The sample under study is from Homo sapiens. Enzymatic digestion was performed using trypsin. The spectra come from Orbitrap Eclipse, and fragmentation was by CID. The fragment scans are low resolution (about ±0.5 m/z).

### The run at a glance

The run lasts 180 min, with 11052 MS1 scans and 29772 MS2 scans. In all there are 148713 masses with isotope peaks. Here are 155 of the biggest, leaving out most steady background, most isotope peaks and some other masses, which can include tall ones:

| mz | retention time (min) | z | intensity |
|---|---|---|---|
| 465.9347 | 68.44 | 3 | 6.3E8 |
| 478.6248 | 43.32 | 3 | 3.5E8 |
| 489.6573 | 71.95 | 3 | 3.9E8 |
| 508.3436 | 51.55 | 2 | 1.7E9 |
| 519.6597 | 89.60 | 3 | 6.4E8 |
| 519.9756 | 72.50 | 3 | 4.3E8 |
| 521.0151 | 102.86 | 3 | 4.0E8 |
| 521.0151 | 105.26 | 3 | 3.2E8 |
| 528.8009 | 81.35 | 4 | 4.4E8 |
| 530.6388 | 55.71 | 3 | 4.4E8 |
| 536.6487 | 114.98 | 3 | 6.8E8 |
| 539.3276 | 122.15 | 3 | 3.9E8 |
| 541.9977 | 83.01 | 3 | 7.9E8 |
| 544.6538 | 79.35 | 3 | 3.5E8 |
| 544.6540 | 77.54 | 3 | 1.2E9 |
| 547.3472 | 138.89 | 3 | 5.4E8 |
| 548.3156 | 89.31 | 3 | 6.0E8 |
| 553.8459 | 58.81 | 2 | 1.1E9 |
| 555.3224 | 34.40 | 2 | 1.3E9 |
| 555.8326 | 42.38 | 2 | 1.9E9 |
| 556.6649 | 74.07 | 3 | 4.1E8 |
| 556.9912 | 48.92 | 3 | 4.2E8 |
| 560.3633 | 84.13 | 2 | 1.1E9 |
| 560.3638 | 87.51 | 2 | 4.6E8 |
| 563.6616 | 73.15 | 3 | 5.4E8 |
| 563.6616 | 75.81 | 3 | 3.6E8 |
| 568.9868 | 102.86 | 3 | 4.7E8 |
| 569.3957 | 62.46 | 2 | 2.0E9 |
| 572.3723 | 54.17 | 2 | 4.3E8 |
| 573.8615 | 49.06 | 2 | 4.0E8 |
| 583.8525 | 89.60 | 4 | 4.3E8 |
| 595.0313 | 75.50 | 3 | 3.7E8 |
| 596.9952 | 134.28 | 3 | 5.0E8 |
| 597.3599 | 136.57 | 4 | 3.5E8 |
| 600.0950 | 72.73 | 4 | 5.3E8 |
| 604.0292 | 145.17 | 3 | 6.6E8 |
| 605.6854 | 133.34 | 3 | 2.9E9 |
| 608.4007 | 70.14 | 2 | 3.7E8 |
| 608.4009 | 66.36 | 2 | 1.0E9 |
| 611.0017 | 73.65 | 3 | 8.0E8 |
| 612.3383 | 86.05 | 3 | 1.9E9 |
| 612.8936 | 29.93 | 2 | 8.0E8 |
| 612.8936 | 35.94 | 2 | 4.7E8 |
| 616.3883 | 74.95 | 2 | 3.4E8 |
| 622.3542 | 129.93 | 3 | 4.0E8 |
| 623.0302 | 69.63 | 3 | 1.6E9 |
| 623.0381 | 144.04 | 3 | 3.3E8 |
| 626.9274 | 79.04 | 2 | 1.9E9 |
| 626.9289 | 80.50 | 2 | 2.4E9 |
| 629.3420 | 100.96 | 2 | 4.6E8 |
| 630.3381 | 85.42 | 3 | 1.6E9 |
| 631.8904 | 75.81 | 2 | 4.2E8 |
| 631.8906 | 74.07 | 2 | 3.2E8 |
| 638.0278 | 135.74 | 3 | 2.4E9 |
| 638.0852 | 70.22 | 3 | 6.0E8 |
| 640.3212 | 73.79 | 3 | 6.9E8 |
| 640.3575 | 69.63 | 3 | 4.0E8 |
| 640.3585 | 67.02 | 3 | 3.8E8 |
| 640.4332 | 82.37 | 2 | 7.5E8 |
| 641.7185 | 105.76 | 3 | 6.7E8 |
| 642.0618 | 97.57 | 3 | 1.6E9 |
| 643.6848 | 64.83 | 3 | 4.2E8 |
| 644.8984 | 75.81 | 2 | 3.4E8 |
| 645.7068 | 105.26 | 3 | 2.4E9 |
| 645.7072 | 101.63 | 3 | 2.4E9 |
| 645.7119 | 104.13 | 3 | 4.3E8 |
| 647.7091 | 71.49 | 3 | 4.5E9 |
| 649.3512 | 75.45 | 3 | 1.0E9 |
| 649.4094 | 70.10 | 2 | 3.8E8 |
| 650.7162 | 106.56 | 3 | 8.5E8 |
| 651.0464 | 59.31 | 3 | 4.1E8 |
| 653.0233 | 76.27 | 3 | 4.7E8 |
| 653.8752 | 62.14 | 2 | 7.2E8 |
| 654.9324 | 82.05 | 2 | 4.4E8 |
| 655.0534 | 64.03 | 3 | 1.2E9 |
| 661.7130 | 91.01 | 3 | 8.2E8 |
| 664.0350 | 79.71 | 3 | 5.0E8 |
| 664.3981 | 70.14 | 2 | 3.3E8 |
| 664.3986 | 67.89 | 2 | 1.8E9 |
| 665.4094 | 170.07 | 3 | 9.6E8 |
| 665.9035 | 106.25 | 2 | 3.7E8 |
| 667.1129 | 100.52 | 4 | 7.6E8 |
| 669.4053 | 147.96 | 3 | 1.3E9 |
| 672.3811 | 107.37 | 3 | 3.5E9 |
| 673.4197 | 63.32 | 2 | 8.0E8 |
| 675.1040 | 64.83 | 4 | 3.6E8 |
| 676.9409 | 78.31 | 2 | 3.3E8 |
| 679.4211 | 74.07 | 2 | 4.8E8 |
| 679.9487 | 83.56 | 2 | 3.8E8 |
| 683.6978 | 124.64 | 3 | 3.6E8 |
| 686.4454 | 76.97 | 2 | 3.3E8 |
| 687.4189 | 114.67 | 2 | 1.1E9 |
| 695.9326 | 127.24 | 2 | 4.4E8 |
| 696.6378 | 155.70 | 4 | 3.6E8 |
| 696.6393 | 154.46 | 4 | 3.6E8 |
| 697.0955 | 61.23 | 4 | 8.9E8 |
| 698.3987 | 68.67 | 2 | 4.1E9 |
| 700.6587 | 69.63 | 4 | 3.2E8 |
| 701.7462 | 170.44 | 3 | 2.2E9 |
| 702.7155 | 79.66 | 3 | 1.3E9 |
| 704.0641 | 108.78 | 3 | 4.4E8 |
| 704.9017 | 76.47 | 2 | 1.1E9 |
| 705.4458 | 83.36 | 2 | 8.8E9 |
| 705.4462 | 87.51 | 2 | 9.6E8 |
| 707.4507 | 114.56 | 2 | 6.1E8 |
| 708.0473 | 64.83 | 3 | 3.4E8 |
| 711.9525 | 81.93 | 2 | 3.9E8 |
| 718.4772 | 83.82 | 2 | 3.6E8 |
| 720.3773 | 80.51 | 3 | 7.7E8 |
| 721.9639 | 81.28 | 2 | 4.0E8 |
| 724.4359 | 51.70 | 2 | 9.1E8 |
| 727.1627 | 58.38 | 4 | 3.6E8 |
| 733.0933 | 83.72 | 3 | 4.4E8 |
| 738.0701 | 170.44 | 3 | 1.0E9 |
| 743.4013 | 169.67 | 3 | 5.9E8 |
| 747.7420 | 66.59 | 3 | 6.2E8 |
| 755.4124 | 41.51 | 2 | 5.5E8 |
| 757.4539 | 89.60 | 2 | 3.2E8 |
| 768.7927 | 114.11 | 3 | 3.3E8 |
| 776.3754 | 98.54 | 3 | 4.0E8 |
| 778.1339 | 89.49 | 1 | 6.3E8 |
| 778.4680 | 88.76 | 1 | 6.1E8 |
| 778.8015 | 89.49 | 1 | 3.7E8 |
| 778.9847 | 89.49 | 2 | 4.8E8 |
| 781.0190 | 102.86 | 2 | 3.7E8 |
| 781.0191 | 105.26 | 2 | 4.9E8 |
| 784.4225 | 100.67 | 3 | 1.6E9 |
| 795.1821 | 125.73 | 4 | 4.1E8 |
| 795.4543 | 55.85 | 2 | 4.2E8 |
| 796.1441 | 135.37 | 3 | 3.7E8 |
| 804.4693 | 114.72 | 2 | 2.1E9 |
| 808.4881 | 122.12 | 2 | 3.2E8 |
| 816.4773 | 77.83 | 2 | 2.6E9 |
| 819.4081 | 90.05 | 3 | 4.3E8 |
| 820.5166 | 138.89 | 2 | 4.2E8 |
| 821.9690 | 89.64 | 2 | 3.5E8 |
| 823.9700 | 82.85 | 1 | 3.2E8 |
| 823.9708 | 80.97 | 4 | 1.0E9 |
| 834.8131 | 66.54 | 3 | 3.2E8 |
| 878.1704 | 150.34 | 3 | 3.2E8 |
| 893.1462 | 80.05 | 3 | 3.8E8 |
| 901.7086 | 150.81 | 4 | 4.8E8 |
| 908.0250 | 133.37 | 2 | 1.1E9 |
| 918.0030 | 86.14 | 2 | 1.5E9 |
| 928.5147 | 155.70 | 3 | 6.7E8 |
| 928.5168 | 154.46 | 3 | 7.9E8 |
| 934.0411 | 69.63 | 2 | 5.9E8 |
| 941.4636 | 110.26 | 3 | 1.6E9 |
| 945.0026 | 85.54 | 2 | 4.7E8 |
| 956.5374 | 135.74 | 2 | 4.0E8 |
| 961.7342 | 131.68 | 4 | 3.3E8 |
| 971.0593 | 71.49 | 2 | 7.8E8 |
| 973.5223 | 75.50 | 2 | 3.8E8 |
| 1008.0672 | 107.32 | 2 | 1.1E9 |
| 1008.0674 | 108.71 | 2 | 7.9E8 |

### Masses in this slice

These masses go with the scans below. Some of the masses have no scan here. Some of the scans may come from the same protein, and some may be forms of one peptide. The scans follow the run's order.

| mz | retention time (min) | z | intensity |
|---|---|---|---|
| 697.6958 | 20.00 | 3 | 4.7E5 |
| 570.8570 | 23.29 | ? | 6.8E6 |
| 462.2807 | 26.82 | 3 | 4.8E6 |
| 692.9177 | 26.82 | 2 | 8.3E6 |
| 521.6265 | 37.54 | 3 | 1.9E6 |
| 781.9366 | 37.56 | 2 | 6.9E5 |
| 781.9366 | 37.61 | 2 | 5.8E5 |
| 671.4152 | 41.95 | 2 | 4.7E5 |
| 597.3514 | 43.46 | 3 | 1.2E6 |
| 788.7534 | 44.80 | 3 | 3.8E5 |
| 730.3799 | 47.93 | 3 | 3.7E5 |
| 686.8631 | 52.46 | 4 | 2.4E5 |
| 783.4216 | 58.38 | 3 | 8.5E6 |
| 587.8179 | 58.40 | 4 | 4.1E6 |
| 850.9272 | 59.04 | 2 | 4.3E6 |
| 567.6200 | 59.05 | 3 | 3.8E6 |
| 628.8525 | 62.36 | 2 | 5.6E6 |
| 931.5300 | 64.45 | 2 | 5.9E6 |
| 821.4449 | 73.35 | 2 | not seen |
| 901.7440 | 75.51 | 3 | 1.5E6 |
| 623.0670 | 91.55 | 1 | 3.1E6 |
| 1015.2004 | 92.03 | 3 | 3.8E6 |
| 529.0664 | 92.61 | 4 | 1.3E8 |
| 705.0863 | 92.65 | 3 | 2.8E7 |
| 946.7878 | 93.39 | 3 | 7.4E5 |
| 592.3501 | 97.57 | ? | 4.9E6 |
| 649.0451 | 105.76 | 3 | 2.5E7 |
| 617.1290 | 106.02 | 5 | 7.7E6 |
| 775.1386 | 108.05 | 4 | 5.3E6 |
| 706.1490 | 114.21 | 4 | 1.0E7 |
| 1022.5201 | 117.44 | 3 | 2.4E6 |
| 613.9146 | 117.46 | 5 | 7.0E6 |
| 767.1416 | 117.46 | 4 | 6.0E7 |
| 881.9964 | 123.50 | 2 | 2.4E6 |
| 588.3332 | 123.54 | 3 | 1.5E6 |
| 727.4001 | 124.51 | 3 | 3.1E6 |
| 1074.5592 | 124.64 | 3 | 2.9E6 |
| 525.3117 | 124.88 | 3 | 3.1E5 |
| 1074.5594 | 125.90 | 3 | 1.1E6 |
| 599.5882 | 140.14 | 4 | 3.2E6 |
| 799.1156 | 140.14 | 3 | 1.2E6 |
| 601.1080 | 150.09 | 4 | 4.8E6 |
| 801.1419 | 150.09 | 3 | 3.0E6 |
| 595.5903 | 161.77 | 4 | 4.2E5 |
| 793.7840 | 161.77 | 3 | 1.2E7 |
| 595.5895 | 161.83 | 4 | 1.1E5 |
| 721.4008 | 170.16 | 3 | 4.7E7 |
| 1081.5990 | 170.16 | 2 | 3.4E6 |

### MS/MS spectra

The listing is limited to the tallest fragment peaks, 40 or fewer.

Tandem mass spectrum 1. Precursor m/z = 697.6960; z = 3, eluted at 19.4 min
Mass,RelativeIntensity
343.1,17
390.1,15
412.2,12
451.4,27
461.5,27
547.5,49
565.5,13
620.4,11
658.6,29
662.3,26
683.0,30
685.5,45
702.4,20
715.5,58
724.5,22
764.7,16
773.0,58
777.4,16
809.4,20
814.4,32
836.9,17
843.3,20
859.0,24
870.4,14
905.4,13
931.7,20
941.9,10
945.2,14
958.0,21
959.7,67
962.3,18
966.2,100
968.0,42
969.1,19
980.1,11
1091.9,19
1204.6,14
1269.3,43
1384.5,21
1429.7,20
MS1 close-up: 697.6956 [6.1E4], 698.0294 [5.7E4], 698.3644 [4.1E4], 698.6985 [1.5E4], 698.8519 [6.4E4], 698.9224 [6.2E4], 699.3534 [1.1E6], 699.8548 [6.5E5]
Fragment ions: 547.5 = y(5), 662.3 = y(6), 777.4 = y(7), 962.3 = y(9), 1204.6 = y(11), 461.5 = b(1), 702.4 = b(3), 565.5 = b(7)^2, 1429.7 = b(10), 715.5 = b(10)^2, 773.0 = b(11)^2, 859.0 = b(13)^2, 685.5 = b(3)-NH3, 620.4 = b(8)-H2O^2, 814.4 = b(12)-H2O^2
First choice: [+304.2071]-RLQGQLEQGDDTAAER, probability 0.99

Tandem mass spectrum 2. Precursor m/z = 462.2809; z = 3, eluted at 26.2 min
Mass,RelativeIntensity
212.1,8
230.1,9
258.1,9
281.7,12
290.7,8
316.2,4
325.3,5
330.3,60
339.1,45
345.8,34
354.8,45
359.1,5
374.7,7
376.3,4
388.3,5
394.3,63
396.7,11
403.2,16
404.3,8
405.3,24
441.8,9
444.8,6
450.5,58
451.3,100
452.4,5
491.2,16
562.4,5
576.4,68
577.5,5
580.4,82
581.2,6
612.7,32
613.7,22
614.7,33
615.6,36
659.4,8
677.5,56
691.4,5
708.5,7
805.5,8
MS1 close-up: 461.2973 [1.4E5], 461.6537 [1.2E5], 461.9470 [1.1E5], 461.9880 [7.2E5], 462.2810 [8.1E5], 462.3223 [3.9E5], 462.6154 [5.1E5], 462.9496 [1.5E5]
Fragment ions: 451.3 = y(1), 580.4 = y(2), 290.7 = y(2)^2, 708.5 = y(3), 354.8 = y(3)^2, 405.3 = y(4)^2, 376.3 = b(1), 576.4 = b(3), 677.5 = b(4), 339.1 = b(4)^2, 805.5 = b(5), 403.2 = b(5)^2, 562.4 = y(2)-H2O, 691.4 = y(3)-NH3, 659.4 = b(4)-H2O, 330.3 = b(4)-H2O^2, 394.3 = b(5)-H2O^2, 452.4 = y(1) 13C, 577.5 = b(3) 13C, 581.2 = y(2) 13C
First choice: [+304.2071]-ASLTQEK[+304.2071], probability 0.99

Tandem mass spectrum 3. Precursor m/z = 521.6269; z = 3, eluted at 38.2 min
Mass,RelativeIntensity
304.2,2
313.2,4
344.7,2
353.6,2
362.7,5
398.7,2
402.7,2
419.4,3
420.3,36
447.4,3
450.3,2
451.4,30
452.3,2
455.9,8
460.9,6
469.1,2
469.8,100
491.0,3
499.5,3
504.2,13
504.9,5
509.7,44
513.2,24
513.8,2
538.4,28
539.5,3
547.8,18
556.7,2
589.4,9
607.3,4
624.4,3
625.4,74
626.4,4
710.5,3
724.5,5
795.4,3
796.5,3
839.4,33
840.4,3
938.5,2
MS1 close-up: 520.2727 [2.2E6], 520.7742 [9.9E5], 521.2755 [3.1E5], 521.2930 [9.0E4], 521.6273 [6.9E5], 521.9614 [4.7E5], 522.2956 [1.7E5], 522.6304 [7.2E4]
Fragment ions: 451.4 = y(1), 538.4 = y(2), 625.4 = y(3), 724.5 = y(4), 362.7 = y(4)^2, 710.5 = b(4), 839.4 = b(5), 420.3 = b(5)^2, 938.5 = b(6), 469.8 = b(6)^2, 513.2 = b(7)^2, 556.7 = b(8)^2, 607.3 = y(3)-H2O, 460.9 = b(6)-H2O^2, 504.2 = b(7)-H2O^2, 547.8 = b(8)-H2O^2, 452.3 = y(1) 13C, 539.5 = y(2) 13C, 626.4 = y(3) 13C, 840.4 = b(5) 13C
First choice: [+304.2071]-GFSNEVSSK[+304.2071], probability 0.99

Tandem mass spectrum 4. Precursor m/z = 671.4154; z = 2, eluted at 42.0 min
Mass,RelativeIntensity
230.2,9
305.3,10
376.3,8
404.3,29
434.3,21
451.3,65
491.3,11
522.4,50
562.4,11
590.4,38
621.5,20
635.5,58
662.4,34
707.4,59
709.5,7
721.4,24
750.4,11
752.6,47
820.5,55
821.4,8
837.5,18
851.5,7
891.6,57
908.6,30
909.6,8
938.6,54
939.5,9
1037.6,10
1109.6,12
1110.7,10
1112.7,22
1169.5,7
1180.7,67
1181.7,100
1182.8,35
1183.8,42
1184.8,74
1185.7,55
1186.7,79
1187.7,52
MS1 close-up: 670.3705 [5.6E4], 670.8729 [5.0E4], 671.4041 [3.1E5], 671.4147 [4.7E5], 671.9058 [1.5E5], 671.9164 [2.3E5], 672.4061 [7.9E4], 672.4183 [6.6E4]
Fragment ions: 451.3 = y(1), 522.4 = y(2), 635.5 = y(3), 750.4 = y(4), 837.5 = y(5), 938.6 = y(6), 404.3 = b(1), 707.4 = b(4), 820.5 = b(5), 891.6 = b(6), 434.3 = y(1)-NH3, 376.3 = a(1), 662.4 = precursor-H2O^2, 821.4 = b(5) 13C, 939.5 = y(6) 13C
First choice: [+304.2071]-VTSDLAK[+304.2071], probability 0.99

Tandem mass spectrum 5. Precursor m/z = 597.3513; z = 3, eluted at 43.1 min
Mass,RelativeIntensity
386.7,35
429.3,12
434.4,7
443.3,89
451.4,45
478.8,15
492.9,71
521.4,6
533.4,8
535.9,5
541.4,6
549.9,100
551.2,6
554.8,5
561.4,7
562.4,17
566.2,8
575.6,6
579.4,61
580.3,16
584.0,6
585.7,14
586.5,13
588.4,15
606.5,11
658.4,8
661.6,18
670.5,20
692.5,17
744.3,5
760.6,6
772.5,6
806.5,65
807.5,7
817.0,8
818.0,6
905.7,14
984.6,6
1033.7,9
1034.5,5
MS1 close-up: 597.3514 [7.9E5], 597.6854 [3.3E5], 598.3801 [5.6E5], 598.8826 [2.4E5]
Fragment ions: 451.4 = y(1), 579.4 = y(2), 692.5 = y(3), 806.5 = y(4), 905.7 = y(5), 521.4 = b(2), 658.4 = b(3), 772.5 = b(4), 386.7 = b(4)^2, 443.3 = b(5)^2, 984.6 = b(6), 492.9 = b(6)^2, 549.9 = b(7)^2, 606.5 = b(8)^2, 670.5 = b(9)^2, 561.4 = y(2)-H2O, 562.4 = y(2)-NH3, 661.6 = b(9)-H2O^2, 580.3 = y(2) 13C, 807.5 = y(4) 13C
First choice: [+304.2071]-SEHNLVNIQK[+304.2071], probability 0.99

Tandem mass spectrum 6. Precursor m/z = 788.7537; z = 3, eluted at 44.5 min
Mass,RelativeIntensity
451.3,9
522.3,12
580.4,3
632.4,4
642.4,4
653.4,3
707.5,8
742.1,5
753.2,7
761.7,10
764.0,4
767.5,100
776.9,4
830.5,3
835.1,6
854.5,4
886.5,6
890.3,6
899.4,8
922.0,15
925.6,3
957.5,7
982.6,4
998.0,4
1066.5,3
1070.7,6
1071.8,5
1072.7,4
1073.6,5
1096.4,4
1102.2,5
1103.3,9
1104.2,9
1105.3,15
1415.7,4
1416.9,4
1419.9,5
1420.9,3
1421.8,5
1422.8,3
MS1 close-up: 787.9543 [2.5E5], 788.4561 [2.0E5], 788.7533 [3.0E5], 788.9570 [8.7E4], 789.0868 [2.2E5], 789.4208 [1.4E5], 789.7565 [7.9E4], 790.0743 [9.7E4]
Fragment ions: 451.3 = y(1), 522.3 = y(2), 707.5 = y(4), 982.6 = y(7), 835.1 = y(13)^2, 899.4 = y(14)^2, 642.4 = b(8)^2, 886.5 = b(13)^2, 922.0 = b(14)^2, 776.9 = b(11)-H2O^2
First choice: [+304.2071]-M[+15.9949]DENRFVAVTSSNAAK[+304.2071], probability 0.99

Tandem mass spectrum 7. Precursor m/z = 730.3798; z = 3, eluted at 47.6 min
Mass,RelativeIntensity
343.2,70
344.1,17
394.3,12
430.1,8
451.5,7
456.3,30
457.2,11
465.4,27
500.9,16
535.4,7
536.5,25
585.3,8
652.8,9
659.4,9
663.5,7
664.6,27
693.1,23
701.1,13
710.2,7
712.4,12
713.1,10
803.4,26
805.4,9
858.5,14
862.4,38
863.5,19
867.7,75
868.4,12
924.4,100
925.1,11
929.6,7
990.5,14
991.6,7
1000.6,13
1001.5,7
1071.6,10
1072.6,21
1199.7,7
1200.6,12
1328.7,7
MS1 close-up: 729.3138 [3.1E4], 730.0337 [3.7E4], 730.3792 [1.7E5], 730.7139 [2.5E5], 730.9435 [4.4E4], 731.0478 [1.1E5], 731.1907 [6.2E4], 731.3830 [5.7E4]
Fragment ions: 343.2 = y(3), 456.3 = y(4), 585.3 = y(5), 805.4 = y(7), 862.4 = y(8), 990.5 = y(9), 659.4 = b(4), 858.5 = b(7), 929.6 = b(8), 465.4 = b(8)^2, 1000.6 = b(9), 500.9 = b(9)^2, 1071.6 = b(10), 536.5 = b(10)^2, 1199.7 = b(11), 664.6 = b(12)^2, 803.4 = b(15)^2, 867.7 = b(16)^2, 924.4 = b(17)^2, 394.3 = b(6)^2 or y(7)-H2O^2, 693.1 = b(13)^2 or y(14)-H2O^2, 712.4 = b(14)-H2O^2 or b(5)-H2O, 457.2 = y(4) 13C, 863.5 = y(8) 13C, 991.6 = y(9) 13C, 1001.5 = b(9) 13C
First choice: [+304.2071]-GPEAAGAAAAQQGGYEIPAR, probability 0.99

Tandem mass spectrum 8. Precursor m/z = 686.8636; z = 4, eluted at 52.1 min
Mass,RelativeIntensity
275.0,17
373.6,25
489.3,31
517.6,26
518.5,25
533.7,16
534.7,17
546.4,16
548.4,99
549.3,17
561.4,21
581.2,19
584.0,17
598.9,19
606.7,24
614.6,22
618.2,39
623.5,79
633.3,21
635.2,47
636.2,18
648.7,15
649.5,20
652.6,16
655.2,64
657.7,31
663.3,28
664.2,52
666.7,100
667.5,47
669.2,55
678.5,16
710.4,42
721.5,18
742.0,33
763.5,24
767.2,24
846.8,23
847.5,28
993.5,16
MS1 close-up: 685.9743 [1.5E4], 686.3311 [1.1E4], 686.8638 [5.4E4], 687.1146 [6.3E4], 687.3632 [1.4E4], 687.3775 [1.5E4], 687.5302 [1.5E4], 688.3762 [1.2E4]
Fragment ions: 548.4 = y(2), 275.0 = y(2)^2, 635.2 = y(3), 763.5 = y(4), 623.5 = y(9)^2, 666.7 = y(10)^2, 710.4 = y(11)^2, 767.2 = y(12)^2, 546.4 = b(2), 633.3 = b(3), 663.3 = b(10)^2, 846.8 = y(13)^2 or b(14)-H2O^2, 549.3 = y(2) 13C, 636.2 = y(3) 13C
First choice: [+304.2071]-QISSSSTGC[+57.0215]LSSPNATVQSPK[+304.2071], probability 0.99

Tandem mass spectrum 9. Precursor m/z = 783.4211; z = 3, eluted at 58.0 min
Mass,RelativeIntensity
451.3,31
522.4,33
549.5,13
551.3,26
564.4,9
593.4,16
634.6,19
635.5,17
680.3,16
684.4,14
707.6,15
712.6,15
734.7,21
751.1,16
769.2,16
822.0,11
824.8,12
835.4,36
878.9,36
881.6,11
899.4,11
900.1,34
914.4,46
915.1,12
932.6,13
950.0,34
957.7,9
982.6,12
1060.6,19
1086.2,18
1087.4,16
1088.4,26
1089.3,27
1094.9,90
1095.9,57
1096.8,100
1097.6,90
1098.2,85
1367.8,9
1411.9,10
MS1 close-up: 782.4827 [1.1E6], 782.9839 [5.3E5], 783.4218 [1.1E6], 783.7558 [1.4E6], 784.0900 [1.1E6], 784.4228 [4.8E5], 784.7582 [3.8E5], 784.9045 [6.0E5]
Relative to scan 6, the neutral mass is about 16.00 Da lighter. Recurring here: scan 6's y(1), y(2), y(4), y(7), y(13)^2 and y(14)^2. Shifted by that mass, divided by the ion's charge: scan 6's b(8)^2 to 634.6, b(13)^2 to 878.9, b(14)^2 to 914.4.
Fragment ions: 451.3 = y(1), 522.4 = y(2), 593.4 = y(3), 707.6 = y(4), 881.6 = y(6), 982.6 = y(7), 835.4 = y(13)^2, 899.4 = y(14)^2, 551.3 = b(2), 680.3 = b(3), 549.5 = b(6)^2, 634.6 = b(8)^2, 734.7 = b(10)^2, 878.9 = b(13)^2, 914.4 = b(14)^2, 950.0 = b(15)^2, 769.2 = y(12)-H2O^2 or b(11)-H2O^2
First choice: [+304.2071]-MDENRFVAVTSSNAAK[+304.2071], probability 0.99

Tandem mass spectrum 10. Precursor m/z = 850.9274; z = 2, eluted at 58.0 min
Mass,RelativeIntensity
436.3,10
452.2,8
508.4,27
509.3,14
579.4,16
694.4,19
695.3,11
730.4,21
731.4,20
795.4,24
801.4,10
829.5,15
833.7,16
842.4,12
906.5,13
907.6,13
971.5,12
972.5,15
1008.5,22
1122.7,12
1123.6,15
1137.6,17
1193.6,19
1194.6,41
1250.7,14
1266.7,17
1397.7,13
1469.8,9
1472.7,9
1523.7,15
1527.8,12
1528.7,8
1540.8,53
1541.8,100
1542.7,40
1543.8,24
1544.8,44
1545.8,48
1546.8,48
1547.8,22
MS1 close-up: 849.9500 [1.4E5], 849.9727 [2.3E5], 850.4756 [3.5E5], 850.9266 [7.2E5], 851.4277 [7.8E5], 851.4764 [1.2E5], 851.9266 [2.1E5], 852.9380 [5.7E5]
Fragment ions: 579.4 = y(4), 906.5 = y(7), 436.3 = b(1), 694.4 = b(3), 795.4 = b(4), 1122.7 = b(7), 695.3 = b(3) 13C
First choice: [+304.2071]-MEETPTEYLQR, probability 0.90

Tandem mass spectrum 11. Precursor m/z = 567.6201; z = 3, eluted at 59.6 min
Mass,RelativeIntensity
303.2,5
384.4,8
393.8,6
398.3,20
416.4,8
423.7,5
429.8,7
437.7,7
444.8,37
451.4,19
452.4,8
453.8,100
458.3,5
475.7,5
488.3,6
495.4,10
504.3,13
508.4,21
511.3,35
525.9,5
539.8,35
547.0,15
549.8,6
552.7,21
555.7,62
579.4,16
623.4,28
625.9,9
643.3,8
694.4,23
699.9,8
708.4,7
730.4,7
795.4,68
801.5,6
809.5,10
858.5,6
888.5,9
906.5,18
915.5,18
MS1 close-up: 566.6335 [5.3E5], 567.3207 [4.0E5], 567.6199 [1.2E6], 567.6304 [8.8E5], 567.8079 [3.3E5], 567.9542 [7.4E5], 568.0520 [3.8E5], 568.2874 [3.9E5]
The same neutral mass as scan 10, in a different charge state, but 2 min later. Recurring here: scan 10's b(3), b(4), y(4) and y(7).
Fragment ions: 303.2 = y(2), 416.4 = y(3), 579.4 = y(4), 708.4 = y(5), 809.5 = y(6), 906.5 = y(7), 453.8 = y(7)^2, 504.3 = y(8)^2, 694.4 = b(3), 795.4 = b(4), 643.3 = b(8)^2, 699.9 = b(9)^2, 888.5 = y(7)-H2O, 444.8 = y(7)-H2O^2, 495.4 = y(8)-H2O^2, 437.7 = b(5)-H2O^2, 488.3 = b(6)-H2O^2, 552.7 = b(7)-H2O^2, 398.3 = y(3)-H2O or b(4)^2
First choice: [+304.2071]-MEETPTEYLQR, probability 0.99

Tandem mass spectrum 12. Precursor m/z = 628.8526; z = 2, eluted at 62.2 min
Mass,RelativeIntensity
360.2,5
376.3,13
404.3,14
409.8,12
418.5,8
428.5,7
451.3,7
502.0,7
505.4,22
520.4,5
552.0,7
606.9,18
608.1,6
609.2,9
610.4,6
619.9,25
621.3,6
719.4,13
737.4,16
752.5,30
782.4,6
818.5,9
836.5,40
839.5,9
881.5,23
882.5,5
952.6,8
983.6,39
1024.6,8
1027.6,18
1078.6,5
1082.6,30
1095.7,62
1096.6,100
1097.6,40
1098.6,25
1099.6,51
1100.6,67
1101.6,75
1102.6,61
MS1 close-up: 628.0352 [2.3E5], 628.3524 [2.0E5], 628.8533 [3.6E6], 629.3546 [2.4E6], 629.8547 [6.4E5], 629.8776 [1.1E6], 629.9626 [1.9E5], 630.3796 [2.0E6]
Fragment ions: 520.4 = y(4), 621.3 = y(5), 752.5 = y(6), 881.5 = y(7), 376.3 = b(1), 505.4 = b(2), 737.4 = b(4), 836.5 = b(5), 983.6 = b(6), 1082.6 = b(7), 404.3 = y(3)-NH3, 719.4 = b(4)-H2O, 818.5 = b(5)-H2O, 619.9 = precursor-H2O^2, 882.5 = y(7) 13C
First choice: [+304.2071]-AEMTVFVR, probability 0.99

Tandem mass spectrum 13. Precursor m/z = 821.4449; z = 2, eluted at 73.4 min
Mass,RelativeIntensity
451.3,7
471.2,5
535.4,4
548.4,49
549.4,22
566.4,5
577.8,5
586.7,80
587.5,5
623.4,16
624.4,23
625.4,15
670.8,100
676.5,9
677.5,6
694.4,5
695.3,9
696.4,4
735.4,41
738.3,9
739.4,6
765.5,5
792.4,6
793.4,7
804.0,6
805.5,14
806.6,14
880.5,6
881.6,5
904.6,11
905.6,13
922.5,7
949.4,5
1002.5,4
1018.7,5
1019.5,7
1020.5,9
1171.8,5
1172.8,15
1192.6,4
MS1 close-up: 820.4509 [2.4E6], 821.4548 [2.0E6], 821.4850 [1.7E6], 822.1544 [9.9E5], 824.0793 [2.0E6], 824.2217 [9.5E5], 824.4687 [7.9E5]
Fragment ions: 451.3 = y(1), 548.4 = y(2), 676.5 = y(3), 805.5 = y(4), 904.6 = y(5), 1171.8 = y(8), 586.7 = y(8)^2, 670.8 = y(10)^2, 471.2 = b(4), 738.3 = b(7), 549.4 = y(2) 13C
First choice: [+42.0106]-MEPAPGLVEQPK[+304.2071], probability 0.99

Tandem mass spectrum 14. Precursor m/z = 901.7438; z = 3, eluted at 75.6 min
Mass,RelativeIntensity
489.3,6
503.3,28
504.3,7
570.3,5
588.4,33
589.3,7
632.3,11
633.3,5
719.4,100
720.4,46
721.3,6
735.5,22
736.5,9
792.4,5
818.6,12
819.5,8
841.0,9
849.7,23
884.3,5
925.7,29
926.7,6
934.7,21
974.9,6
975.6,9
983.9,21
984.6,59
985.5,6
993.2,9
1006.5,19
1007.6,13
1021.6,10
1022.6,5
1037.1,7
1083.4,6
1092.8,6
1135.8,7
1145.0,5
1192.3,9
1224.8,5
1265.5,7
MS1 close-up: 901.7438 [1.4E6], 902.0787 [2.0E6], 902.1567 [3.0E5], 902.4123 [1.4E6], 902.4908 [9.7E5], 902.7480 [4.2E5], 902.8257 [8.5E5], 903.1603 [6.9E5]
Fragment ions: 503.3 = y(4), 632.3 = y(5), 719.4 = y(6), 818.6 = y(7), 1006.5 = y(9), 489.3 = b(2), 588.4 = b(3), 735.5 = b(4), 792.4 = b(5), 1021.6 = b(7), 849.7 = b(13)^2, 993.2 = b(16)^2, 570.3 = b(3)-H2O, 934.7 = b(15)-H2O^2, 983.9 = b(16)-H2O^2, 1192.3 = b(20)-H2O^2, 504.3 = y(4) 13C, 589.3 = b(3) 13C, 633.3 = y(5) 13C, 720.4 = y(6) 13C, 736.5 = b(4) 13C, 819.5 = y(7) 13C, 1007.6 = y(9) 13C, 1022.6 = b(7) 13C
First choice: [+304.2071]-PSVFGNDSDDDDETSVSESLQR, probability 0.99

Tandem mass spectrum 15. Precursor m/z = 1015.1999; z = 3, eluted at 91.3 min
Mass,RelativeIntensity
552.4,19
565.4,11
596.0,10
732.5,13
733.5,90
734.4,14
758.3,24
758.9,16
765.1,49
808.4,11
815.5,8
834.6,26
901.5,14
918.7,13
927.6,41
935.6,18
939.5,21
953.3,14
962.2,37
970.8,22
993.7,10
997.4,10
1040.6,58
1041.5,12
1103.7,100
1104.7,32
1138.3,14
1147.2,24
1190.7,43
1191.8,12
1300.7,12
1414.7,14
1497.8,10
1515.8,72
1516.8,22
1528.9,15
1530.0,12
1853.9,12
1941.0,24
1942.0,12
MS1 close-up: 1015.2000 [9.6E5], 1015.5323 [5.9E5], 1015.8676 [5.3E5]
Fragment ions: 565.4 = y(2), 733.5 = y(4), 834.6 = y(5), 935.6 = y(6), 1103.7 = y(8), 552.4 = y(8)^2, 1190.7 = y(9), 596.0 = y(9)^2, 1528.9 = y(12), 765.1 = y(12)^2, 815.5 = y(13)^2, 808.4 = b(5), 939.5 = b(6), 1040.6 = b(7), 1300.7 = b(9), 1414.7 = b(10), 1515.8 = b(11), 758.3 = b(11)^2, 1853.9 = b(14), 927.6 = b(14)^2, 1941.0 = b(15), 970.8 = b(15)^2, 993.7 = y(16)-H2O^2, 1497.8 = b(11)-H2O, 918.7 = b(14)-H2O^2, 962.2 = b(15)-H2O^2, 1147.2 = b(19)-H2O^2, 734.4 = y(4) 13C, 1041.5 = b(7) 13C, 1104.7 = y(8) 13C, 1191.8 = y(9) 13C, 1516.8 = b(11) 13C, 1530.0 = y(12) 13C, 1942.0 = b(15) 13C
First choice: [+304.2071]-SSSLEMTPYNTPQLSPATTPANK[+304.2071], probability 0.99

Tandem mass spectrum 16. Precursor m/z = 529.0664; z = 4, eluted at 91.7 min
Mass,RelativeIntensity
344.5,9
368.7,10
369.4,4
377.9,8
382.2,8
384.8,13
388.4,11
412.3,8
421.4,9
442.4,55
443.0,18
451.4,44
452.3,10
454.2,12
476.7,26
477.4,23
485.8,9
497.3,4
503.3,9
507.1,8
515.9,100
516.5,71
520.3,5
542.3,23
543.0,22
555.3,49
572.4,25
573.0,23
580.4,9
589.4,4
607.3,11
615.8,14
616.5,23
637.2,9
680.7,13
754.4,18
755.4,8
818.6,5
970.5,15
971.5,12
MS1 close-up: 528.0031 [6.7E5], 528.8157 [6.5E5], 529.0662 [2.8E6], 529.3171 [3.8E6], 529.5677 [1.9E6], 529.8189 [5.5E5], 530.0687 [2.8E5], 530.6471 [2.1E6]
Fragment ions: 451.4 = y(1), 442.4 = y(2)^2, 515.9 = y(3)^2, 572.4 = y(4)^2, 637.2 = y(5)^2, 680.7 = y(6)^2, 454.2 = y(6)^3, 503.3 = y(7)^3, 607.3 = b(3), 754.4 = b(4), 377.9 = b(4)^2, 421.4 = b(5)^2, 970.5 = b(6), 485.8 = b(6)^2, 542.3 = b(7)^2, 615.8 = b(8)^2, 589.4 = b(3)-H2O, 412.3 = b(5)-H2O^2, 476.7 = b(6)-H2O^2, 452.3 = y(1) 13C, 755.4 = b(4) 13C
First choice: [+304.2071]-NSTFSEIFK[+304.2071]K[+304.2071], probability 0.99

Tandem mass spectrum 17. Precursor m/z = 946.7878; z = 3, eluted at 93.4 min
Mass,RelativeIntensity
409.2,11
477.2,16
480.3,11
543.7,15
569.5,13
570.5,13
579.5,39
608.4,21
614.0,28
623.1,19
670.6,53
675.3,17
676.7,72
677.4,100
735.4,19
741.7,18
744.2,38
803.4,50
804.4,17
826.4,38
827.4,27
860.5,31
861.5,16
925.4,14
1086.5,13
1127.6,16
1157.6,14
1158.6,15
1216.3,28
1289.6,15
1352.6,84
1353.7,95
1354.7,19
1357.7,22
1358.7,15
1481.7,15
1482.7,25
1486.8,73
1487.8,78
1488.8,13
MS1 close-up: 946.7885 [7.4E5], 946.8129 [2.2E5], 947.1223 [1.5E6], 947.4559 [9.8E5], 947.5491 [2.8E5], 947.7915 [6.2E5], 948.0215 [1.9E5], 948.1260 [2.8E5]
Fragment ions: 409.2 = y(3), 480.3 = y(4), 608.4 = y(5), 826.4 = y(7), 925.4 = y(8), 1127.6 = y(10), 1352.6 = y(13), 676.7 = y(13)^2, 1481.7 = y(14), 741.7 = y(14)^2, 477.2 = b(2), 675.3 = b(4), 803.4 = b(6), 860.5 = b(7), 1086.5 = b(9), 1157.6 = b(10), 579.5 = b(10)^2, 623.1 = b(11)^2, 1357.7 = b(12), 1486.8 = b(13), 744.2 = b(13)^2, 804.4 = b(6) 13C, 861.5 = b(7) 13C, 1358.7 = b(12) 13C, 1487.8 = b(13) 13C
First choice: [+304.2071]-GDPTGAGPEASLEPGADSVSMQAFSR, probability 0.99

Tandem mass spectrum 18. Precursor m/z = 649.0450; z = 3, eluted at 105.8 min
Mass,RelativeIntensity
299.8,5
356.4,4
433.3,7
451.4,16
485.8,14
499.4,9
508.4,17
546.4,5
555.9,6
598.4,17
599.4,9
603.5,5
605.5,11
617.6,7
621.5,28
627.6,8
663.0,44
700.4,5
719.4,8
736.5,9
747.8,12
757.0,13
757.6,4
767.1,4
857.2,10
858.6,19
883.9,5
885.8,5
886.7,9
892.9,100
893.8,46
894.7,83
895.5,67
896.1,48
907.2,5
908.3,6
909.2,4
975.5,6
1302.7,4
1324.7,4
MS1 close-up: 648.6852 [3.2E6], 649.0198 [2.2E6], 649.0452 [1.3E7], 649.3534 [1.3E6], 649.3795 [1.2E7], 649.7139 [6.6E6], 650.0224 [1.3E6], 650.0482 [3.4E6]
Fragment ions: no ion series assigned
First choice: unidentified

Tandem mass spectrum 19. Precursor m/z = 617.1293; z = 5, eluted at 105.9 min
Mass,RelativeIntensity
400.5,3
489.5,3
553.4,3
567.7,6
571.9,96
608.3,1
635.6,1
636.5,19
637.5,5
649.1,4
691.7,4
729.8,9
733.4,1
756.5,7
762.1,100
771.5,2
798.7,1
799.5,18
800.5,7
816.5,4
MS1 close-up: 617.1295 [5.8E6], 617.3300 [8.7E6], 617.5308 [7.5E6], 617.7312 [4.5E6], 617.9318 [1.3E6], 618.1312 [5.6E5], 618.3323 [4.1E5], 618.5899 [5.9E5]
Fragment ions: 553.4 = y(4), 691.7 = y(17)^3, 729.8 = y(18)^3, 762.1 = y(19)^3, 816.5 = y(20)^3, 489.5 = b(2), 636.5 = b(3), 799.5 = b(4), 637.5 = b(3) 13C, 800.5 = b(4) 13C
First choice: [+304.2071]-LAFYPNQDGDILRDQVLHEHIQR, probability 0.90

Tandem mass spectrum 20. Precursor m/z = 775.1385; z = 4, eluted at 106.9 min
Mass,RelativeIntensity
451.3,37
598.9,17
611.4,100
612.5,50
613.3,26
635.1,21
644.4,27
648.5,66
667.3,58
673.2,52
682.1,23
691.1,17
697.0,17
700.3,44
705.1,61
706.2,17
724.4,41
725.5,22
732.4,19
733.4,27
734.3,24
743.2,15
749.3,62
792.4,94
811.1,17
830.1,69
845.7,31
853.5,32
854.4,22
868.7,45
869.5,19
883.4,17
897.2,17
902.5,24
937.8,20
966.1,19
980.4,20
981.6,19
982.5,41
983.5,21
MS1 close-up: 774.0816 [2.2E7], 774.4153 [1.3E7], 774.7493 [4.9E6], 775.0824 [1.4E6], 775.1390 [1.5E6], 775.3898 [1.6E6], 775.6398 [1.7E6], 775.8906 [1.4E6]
Fragment ions: 451.3 = y(1), 611.4 = y(2), 724.4 = y(3), 853.5 = y(4), 982.5 = y(5), 845.7 = y(12)^2, 937.8 = y(14)^2, 648.5 = b(8)^2, 705.1 = b(9)^2, 811.1 = b(11)^2, 868.7 = b(12)^2, 897.2 = b(13)^2, 673.2 = b(15)^3, 749.3 = b(17)^3, 883.4 = b(20)^3, 612.5 = y(2) 13C, 725.5 = y(3) 13C, 854.4 = y(4) 13C, 983.5 = y(5) 13C
First choice: [+304.2071]-C[+57.0215]EAFGW[+31.9898]HAIIVDGHSVEELC[+57.0215]K[+304.2071], probability 0.85

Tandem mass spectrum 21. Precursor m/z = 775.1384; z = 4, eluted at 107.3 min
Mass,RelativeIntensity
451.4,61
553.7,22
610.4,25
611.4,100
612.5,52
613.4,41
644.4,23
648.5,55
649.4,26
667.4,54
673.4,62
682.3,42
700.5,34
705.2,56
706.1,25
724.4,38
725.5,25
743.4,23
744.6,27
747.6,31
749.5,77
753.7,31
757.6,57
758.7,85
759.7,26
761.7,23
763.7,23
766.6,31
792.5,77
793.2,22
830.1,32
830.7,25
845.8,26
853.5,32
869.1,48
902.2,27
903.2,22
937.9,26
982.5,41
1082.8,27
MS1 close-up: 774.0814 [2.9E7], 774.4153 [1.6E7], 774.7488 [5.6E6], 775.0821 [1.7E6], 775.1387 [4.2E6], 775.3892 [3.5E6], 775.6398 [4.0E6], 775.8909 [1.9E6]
The same precursor as scan 20 and at about the same time. The peaks in common include scan 20's b(8)^2, y(1), y(2), y(3), y(4), y(5), y(12)^2 and y(14)^2.
Fragment ions: 451.4 = y(1), 611.4 = y(2), 724.4 = y(3), 853.5 = y(4), 982.5 = y(5), 845.8 = y(12)^2, 902.2 = y(13)^2, 937.9 = y(14)^2, 648.5 = b(8)^2, 761.7 = b(10)^2, 612.5 = y(2) 13C
First choice: [+304.2071]-C[+57.0215]EAFGW[+31.9898]HAIIVDGHSVEELC[+57.0215]K[+304.2071], probability 0.85

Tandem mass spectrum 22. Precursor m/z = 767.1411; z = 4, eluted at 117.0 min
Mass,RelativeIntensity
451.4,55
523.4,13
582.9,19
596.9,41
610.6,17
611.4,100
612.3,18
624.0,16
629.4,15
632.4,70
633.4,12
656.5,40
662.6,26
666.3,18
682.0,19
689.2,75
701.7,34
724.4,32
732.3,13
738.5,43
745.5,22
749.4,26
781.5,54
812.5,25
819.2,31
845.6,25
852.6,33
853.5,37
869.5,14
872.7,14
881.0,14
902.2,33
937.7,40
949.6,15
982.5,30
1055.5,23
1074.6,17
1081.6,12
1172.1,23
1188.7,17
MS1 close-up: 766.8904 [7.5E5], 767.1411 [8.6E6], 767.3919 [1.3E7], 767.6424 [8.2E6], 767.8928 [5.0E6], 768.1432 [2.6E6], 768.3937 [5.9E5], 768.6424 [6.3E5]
Compared with scan 21, this peptide measures about 31.99 Da lighter. Shared peaks include scan 21's y(1), y(2), y(3), y(4), y(5), y(12)^2, y(13)^2 and y(14)^2. Moved by the same mass, divided by the ion's charge: that scan's b(8)^2 to 632.4, b(10)^2 to 745.5.
Fragment ions: 451.4 = y(1), 611.4 = y(2), 724.4 = y(3), 853.5 = y(4), 982.5 = y(5), 1081.6 = y(6), 682.0 = y(9)^2, 845.6 = y(12)^2, 902.2 = y(13)^2, 937.7 = y(14)^2, 812.5 = b(4), 869.5 = b(5), 1055.5 = b(6), 596.9 = b(7)^2, 632.4 = b(8)^2, 689.2 = b(9)^2, 745.5 = b(10)^2, 852.6 = b(12)^2, 881.0 = b(13)^2, 949.6 = b(14)^2, 662.6 = b(15)^3, 738.5 = b(17)^3, 781.5 = b(18)^3, 612.3 = y(2) 13C
First choice: [+304.2071]-C[+57.0215]EAFGWHAIIVDGHSVEELC[+57.0215]K[+304.2071], probability 0.99

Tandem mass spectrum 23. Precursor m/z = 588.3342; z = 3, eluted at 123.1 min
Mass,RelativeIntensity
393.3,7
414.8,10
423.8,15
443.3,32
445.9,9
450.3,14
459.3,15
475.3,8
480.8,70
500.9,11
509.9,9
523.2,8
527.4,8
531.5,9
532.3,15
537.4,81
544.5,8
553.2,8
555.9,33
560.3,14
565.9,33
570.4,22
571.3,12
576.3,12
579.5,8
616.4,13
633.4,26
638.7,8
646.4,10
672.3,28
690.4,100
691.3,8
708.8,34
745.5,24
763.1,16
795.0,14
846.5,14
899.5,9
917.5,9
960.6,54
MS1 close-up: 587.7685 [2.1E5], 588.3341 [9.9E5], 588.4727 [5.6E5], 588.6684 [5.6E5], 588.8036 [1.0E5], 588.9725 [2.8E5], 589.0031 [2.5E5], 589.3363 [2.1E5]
Fragment ions: 532.3 = y(4), 633.4 = y(5), 690.4 = y(6), 917.5 = y(9), 459.3 = y(9)^2, 509.9 = y(10)^2, 531.5 = b(2), 646.4 = b(3), 745.5 = b(4), 846.5 = b(5), 960.6 = b(7), 480.8 = b(7)^2, 537.4 = b(8)^2, 565.9 = b(9)^2, 795.0 = b(13)^2, 672.3 = y(6)-H2O, 393.3 = y(7)-H2O^2, 500.9 = y(10)-H2O^2, 616.4 = b(10)^2 or y(5)-NH3, 691.3 = y(6) 13C
First choice: [+304.2071]-LLDVTGGLGTDELR, probability 0.99

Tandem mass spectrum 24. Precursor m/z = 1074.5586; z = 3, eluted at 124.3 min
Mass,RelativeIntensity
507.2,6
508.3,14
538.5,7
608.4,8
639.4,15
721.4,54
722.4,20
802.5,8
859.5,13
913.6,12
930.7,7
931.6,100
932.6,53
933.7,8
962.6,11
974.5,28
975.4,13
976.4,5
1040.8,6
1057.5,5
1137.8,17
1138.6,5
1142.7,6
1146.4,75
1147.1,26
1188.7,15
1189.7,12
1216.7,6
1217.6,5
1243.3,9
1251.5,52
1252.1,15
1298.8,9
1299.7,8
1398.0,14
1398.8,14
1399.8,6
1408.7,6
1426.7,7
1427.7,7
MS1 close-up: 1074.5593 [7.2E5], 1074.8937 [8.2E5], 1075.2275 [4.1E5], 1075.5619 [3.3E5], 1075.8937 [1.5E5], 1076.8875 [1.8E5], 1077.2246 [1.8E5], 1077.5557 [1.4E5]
Fragment ions: 508.3 = y(2), 639.4 = y(3), 802.5 = y(4), 859.5 = y(5), 974.5 = y(6), 538.5 = y(7)^2, 1188.7 = y(8), 1408.7 = y(10), 962.6 = y(15)^2, 1040.8 = y(17)^2, 1146.4 = y(19)^2, 1251.5 = y(21)^2, 507.2 = b(2), 608.4 = b(3), 721.4 = b(4), 931.6 = b(6), 1142.7 = b(8), 1298.8 = b(10), 1057.5 = y(7)-H2O, 913.6 = b(6)-H2O, 722.4 = b(4) 13C, 932.6 = b(6) 13C, 975.4 = y(6) 13C, 1189.7 = y(8) 13C, 1299.7 = b(10) 13C
First choice: [+304.2071]-SDTIPIPNGVVTNNSGYITN[+0.9840]GYMGK[+304.2071], probability 0.99

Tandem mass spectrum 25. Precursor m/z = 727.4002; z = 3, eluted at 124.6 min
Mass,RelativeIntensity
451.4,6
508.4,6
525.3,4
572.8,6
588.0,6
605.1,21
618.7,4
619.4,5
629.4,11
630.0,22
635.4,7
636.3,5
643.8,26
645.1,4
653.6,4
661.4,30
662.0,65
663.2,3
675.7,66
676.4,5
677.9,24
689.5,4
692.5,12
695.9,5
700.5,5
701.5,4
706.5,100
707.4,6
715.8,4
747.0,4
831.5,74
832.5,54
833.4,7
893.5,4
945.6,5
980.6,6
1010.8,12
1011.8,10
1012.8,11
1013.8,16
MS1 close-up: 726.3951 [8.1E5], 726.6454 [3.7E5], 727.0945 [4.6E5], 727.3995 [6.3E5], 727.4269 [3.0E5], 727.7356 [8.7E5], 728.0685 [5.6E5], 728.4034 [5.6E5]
Fragment ions: no ion series assigned
First choice: unassigned

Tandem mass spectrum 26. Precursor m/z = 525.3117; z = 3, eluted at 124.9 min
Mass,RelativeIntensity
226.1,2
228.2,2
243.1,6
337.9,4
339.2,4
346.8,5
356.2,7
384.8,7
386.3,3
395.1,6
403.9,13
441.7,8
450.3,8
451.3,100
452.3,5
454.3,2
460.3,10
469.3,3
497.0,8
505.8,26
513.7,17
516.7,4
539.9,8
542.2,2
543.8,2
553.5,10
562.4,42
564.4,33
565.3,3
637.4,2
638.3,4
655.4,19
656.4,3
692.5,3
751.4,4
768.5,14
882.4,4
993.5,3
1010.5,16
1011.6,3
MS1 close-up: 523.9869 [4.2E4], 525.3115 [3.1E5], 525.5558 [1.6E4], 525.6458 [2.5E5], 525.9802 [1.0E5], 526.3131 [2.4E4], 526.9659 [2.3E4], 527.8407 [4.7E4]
Fragment ions: 451.3 = y(1), 226.1 = y(1)^2, 564.4 = y(2), 692.5 = y(3), 346.8 = y(3)^2, 993.5 = y(5), 882.4 = b(4), 441.7 = b(4)^2, 1010.5 = b(5), 505.8 = b(5)^2, 562.4 = b(6)^2, 497.0 = b(5)-H2O^2, 553.5 = b(6)-H2O^2 or a(2), 452.3 = y(1) 13C, 565.3 = y(2) 13C, 1011.6 = b(5) 13C
First choice: [+304.2071]-YLWDQLK[+304.2071], probability 0.99

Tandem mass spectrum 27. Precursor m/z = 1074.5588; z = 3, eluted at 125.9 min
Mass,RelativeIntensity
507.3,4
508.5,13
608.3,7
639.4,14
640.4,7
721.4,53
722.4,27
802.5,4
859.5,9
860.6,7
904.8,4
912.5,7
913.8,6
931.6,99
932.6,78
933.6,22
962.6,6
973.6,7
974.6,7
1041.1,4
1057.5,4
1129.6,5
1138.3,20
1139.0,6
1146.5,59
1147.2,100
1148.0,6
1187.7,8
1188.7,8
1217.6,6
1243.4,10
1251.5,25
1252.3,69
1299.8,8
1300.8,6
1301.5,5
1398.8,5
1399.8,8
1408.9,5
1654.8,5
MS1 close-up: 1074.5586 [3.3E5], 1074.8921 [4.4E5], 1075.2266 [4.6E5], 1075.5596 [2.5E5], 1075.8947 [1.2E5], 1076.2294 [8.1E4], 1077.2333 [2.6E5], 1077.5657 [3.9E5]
Same precursor as scan 24, but 2 min later. A modification may sit on another residue here, which would move the fragments between the two sites. Shared peaks include that scan's b(4), b(6), y(2), y(3), y(4), y(5), y(19)^2 and y(21)^2.
Fragment ions: 508.5 = y(2), 639.4 = y(3), 802.5 = y(4), 859.5 = y(5), 973.6 = y(6), 1187.7 = y(8), 912.5 = y(14)^2, 1146.5 = y(19)^2, 1251.5 = y(21)^2, 507.3 = b(2), 608.3 = b(3), 721.4 = b(4), 931.6 = b(6), 1299.8 = b(10), 1398.8 = b(11), 1057.5 = y(7)-NH3, 640.4 = y(3) 13C, 722.4 = b(4) 13C, 1300.8 = b(10) 13C
First choice: [+304.2071]-SDTIPIPN[+0.9840]GVVTNNSGYITNGYMGK[+304.2071], probability 0.70 / [+304.2071]-SDTIPIPNGVVTNNSGYITN[+0.9840]GYMGK[+304.2071], probability 0.15
These differ only in where the modification sits.

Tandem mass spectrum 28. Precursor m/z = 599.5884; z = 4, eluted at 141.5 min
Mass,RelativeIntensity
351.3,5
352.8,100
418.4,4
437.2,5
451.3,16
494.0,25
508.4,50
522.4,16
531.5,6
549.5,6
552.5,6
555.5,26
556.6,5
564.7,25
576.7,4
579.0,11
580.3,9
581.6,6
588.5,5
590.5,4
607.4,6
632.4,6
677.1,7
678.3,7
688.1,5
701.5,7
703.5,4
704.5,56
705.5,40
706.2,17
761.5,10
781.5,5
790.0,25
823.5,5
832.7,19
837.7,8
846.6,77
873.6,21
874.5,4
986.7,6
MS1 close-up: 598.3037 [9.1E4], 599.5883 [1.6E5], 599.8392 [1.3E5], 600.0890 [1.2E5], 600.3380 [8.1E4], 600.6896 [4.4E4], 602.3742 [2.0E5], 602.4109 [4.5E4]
Fragment ions: 451.3 = y(1), 508.4 = y(2), 607.4 = y(3), 704.5 = y(4), 352.8 = y(4)^2, 677.1 = y(10)^2, 418.4 = b(1), 531.5 = b(2), 588.5 = b(3), 701.5 = b(4), 873.6 = b(6), 986.7 = b(7), 494.0 = b(7)^2, 522.4 = b(8)^2, 688.1 = b(11)^2, 761.5 = b(12)^2, 790.0 = b(13)^2, 846.6 = b(14)^2, 590.5 = y(3)-NH3, 837.7 = b(14)-H2O^2
First choice: [+304.2071]-ILGLGDLGC[+57.0215]NGM[+15.9949]GIPVGK[+304.2071], probability 0.99

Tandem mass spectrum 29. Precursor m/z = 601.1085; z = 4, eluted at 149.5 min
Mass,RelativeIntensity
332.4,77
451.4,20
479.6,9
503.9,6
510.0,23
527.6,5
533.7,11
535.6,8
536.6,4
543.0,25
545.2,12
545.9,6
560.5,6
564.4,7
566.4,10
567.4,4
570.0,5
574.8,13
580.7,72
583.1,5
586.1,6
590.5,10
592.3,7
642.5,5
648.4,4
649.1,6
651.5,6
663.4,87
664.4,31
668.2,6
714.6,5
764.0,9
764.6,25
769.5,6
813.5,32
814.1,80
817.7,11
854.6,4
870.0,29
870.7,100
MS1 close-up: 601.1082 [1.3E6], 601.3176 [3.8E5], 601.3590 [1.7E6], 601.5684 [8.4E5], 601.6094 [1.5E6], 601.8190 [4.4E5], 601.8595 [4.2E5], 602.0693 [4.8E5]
Fragment ions: 451.4 = y(1), 566.4 = y(2), 663.4 = y(3), 332.4 = y(3)^2, 535.6 = y(7)^2, 648.4 = y(9)^2, 764.6 = y(11)^2, 560.5 = b(3), 764.0 = b(13)^2, 813.5 = b(14)^2, 870.0 = b(15)^2, 567.4 = y(2) 13C, 664.4 = y(3) 13C
First choice: [+304.2071]-AALVGGTTMIIGHVLPDK[+304.2071], probability 0.99

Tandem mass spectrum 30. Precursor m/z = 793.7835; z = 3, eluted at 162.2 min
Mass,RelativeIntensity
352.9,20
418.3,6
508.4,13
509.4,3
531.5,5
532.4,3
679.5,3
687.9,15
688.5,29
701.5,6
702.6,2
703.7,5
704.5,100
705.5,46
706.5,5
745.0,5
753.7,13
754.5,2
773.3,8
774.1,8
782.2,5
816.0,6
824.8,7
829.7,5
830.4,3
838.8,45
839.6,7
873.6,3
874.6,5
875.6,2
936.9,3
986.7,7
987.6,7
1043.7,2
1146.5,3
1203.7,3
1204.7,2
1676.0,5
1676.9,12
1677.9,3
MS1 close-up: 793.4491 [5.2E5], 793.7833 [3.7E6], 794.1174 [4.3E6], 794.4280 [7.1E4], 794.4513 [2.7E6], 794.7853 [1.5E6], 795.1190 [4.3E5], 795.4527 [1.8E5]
Against scan 28, this peptide measures about 16.00 Da lighter. The peaks in common include that scan's b(2), b(4), b(6), b(7), b(11)^2, y(2), y(4) and y(4)^2. Moved by the same mass, divided by the ion's charge: that scan's b(13)^2 to 782.2, b(14)^2 to 838.8.
Fragment ions: 508.4 = y(2), 704.5 = y(4), 352.9 = y(4)^2, 874.6 = y(6), 418.3 = b(1), 531.5 = b(2), 701.5 = b(4), 873.6 = b(6), 986.7 = b(7), 1043.7 = b(8), 1203.7 = b(9), 687.9 = b(11)^2, 782.2 = b(13)^2, 1676.0 = b(14), 838.8 = b(14)^2, 773.3 = b(13)-H2O^2, 753.7 = b(12)^2 or y(12)^2, 509.4 = y(2) 13C, 702.6 = b(4) 13C, 705.5 = y(4) 13C, 875.6 = y(6) 13C, 1204.7 = b(9) 13C
First choice: [+304.2071]-ILGLGDLGC[+57.0215]NGMGIPVGK[+304.2071], probability 0.99

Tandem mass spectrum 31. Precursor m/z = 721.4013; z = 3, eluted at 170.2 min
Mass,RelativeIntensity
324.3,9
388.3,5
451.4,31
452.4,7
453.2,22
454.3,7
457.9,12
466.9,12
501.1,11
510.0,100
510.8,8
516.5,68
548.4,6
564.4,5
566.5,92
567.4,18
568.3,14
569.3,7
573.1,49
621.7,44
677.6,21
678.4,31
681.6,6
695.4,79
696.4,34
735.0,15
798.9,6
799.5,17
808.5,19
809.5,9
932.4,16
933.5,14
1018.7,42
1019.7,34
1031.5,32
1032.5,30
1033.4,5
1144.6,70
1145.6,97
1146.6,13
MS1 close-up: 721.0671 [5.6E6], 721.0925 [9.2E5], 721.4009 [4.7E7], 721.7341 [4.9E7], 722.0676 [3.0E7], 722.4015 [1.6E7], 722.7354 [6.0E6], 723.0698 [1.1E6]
Fragment ions: 451.4 = y(1), 695.4 = y(3), 808.5 = y(4), 1018.7 = y(6), 510.0 = y(6)^2, 932.4 = b(5), 466.9 = b(5)^2, 1031.5 = b(6), 516.5 = b(6)^2, 1144.6 = b(7), 573.1 = b(7)^2, 621.7 = b(8)^2, 798.9 = b(11)^2, 548.4 = y(2)-H2O, 501.1 = y(6)-H2O^2, 566.5 = y(2) or y(7)^2, 452.4 = y(1) 13C, 696.4 = y(3) 13C, 809.5 = y(4) 13C, 1019.7 = y(6) 13C
First choice: [+304.2071]-DYDSFVLPLLEDK[+304.2071], probability 0.99

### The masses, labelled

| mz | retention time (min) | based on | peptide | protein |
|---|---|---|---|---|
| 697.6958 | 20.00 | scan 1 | [+304.2071]-RLQGQLEQGDDTAAER | ABCF1 |
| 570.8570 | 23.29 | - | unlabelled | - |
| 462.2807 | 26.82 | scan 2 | [+304.2071]-ASLTQEK[+304.2071] | ME1 |
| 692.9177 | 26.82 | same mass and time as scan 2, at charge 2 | [+304.2071]-ASLTQEK[+304.2071] | ME1 |
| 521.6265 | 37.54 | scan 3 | [+304.2071]-GFSNEVSSK[+304.2071] | NSRP1 |
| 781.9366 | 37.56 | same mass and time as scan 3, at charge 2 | [+304.2071]-GFSNEVSSK[+304.2071] | NSRP1 |
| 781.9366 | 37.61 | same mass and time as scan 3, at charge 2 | [+304.2071]-GFSNEVSSK[+304.2071] | NSRP1 |
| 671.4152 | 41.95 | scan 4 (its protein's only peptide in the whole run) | [+304.2071]-VTSDLAK[+304.2071] | EHMT2 (rests on one peptide) |
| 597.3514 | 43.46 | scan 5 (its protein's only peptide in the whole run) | [+304.2071]-SEHNLVNIQK[+304.2071] | SGF29 (rests on one peptide) |
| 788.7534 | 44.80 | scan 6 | [+304.2071]-M[+15.9949]DENRFVAVTSSNAAK[+304.2071] | DPYSL5 |
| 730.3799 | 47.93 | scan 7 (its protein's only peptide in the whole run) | [+304.2071]-GPEAAGAAAAQQGGYEIPAR | KLC3 (rests on one peptide) |
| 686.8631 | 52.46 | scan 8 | [+304.2071]-QISSSSTGC[+57.0215]LSSPNATVQSPK[+304.2071] | IVNS1ABP |
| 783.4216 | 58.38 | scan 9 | [+304.2071]-MDENRFVAVTSSNAAK[+304.2071] | DPYSL5 |
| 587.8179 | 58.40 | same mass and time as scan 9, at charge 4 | [+304.2071]-MDENRFVAVTSSNAAK[+304.2071] | DPYSL5 |
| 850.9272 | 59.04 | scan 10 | [+304.2071]-MEETPTEYLQR | ABCF1 |
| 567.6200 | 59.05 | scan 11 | [+304.2071]-MEETPTEYLQR | ABCF1 |
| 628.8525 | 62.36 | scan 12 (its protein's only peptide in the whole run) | [+304.2071]-AEMTVFVR | HEBP2 (rests on one peptide) |
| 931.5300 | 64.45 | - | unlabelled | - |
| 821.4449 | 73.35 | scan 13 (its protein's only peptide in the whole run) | [+42.0106]-MEPAPGLVEQPK[+304.2071] | ADAT3 (rests on one peptide) |
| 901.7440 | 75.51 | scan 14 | [+304.2071]-PSVFGNDSDDDDETSVSESLQR | NSRP1 |
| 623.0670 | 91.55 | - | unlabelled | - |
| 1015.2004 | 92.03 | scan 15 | [+304.2071]-SSSLEMTPYNTPQLSPATTPANK[+304.2071] | GAPVD1 |
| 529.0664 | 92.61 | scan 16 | [+304.2071]-NSTFSEIFK[+304.2071]K[+304.2071] | TKT |
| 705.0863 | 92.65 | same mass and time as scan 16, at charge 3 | [+304.2071]-NSTFSEIFK[+304.2071]K[+304.2071] | TKT |
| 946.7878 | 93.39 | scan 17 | [+304.2071]-GDPTGAGPEASLEPGADSVSMQAFSR | RBM10 |
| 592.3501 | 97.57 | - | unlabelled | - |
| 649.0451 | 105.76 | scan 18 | unlabelled | - |
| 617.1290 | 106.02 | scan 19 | [+304.2071]-LAFYPNQDGDILRDQVLHEHIQR | GAPVD1 |
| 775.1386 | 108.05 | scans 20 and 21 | [+304.2071]-C[+57.0215]EAFGW[+31.9898]HAIIVDGHSVEELC[+57.0215]K[+304.2071] | TKT |
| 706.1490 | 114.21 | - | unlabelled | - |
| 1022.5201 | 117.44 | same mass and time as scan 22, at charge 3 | [+304.2071]-C[+57.0215]EAFGWHAIIVDGHSVEELC[+57.0215]K[+304.2071] | TKT |
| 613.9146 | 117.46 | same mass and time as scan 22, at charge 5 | [+304.2071]-C[+57.0215]EAFGWHAIIVDGHSVEELC[+57.0215]K[+304.2071] | TKT |
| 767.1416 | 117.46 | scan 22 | [+304.2071]-C[+57.0215]EAFGWHAIIVDGHSVEELC[+57.0215]K[+304.2071] | TKT |
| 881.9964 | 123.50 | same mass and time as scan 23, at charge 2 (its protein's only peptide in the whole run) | [+304.2071]-LLDVTGGLGTDELR | LAS1L (rests on one peptide) |
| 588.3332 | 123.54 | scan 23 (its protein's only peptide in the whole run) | [+304.2071]-LLDVTGGLGTDELR | LAS1L (rests on one peptide) |
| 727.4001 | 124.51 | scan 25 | unlabelled | - |
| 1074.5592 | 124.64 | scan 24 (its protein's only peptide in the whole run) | [+304.2071]-SDTIPIPNGVVTNNSGYITN[+0.9840]GYMGK[+304.2071] | NUFIP2 (rests on one peptide) |
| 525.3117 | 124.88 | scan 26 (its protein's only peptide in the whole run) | [+304.2071]-YLWDQLK[+304.2071] | Isoform 2 of Uncharacterized protein KIAA1671 (Q9BY89-2) (rests on one peptide) |
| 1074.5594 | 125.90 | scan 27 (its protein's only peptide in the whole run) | [+304.2071]-SDTIPIPN[+0.9840]GVVTNNSGYITNGYMGK[+304.2071] (site uncertain) | NUFIP2 (rests on one peptide) |
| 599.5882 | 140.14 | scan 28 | [+304.2071]-ILGLGDLGC[+57.0215]NGM[+15.9949]GIPVGK[+304.2071] | ME1 |
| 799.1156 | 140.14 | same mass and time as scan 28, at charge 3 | [+304.2071]-ILGLGDLGC[+57.0215]NGM[+15.9949]GIPVGK[+304.2071] | ME1 |
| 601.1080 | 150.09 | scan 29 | [+304.2071]-AALVGGTTMIIGHVLPDK[+304.2071] | DPYSL5 |
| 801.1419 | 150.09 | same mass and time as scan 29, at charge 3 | [+304.2071]-AALVGGTTMIIGHVLPDK[+304.2071] | DPYSL5 |
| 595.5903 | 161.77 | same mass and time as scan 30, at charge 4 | [+304.2071]-ILGLGDLGC[+57.0215]NGMGIPVGK[+304.2071] | ME1 |
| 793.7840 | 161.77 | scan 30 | [+304.2071]-ILGLGDLGC[+57.0215]NGMGIPVGK[+304.2071] | ME1 |
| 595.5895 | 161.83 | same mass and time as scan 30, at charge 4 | [+304.2071]-ILGLGDLGC[+57.0215]NGMGIPVGK[+304.2071] | ME1 |
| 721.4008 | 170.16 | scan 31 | [+304.2071]-DYDSFVLPLLEDK[+304.2071] | TWF1 |
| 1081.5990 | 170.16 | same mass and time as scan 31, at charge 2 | [+304.2071]-DYDSFVLPLLEDK[+304.2071] | TWF1 |

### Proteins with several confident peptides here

- Scans 1, 10 and 11: 2 peptides of ATP-binding cassette sub-family F member 1 (ABCF1, Q8NE71). These scans cover residues 396-411 and 703-713 of its 845 residues.
- Scans 2, 28 and 30: 2 peptides of NADP-dependent malic enzyme (ME1, P48163). These scans cover residues 156-173 and 345-351 of its 572 residues.
- Scans 3 and 14: 2 peptides of Nuclear speckle splicing regulatory protein 1 (NSRP1, Q9H0G5). These scans cover residues 26-47 and 216-224 of its 558 residues.
- Scans 6, 9 and 29: 2 peptides of Dihydropyrimidinase-related protein 5 (DPYSL5, Q9BPU6). These scans cover residues 88-105 and 368-383 of its 564 residues.
- Scans 15 and 19: 2 peptides of GTPase-activating protein and VPS9 domain-containing protein 1 (GAPVD1, Q14C86). These scans cover residues 452-474 and 1328-1350 of its 1478 residues.
- Scans 16, 20, 21 and 22: 2 peptides of Transketolase (TKT, P29401). These scans cover residues 206-226 and 344-353 of its 623 residues.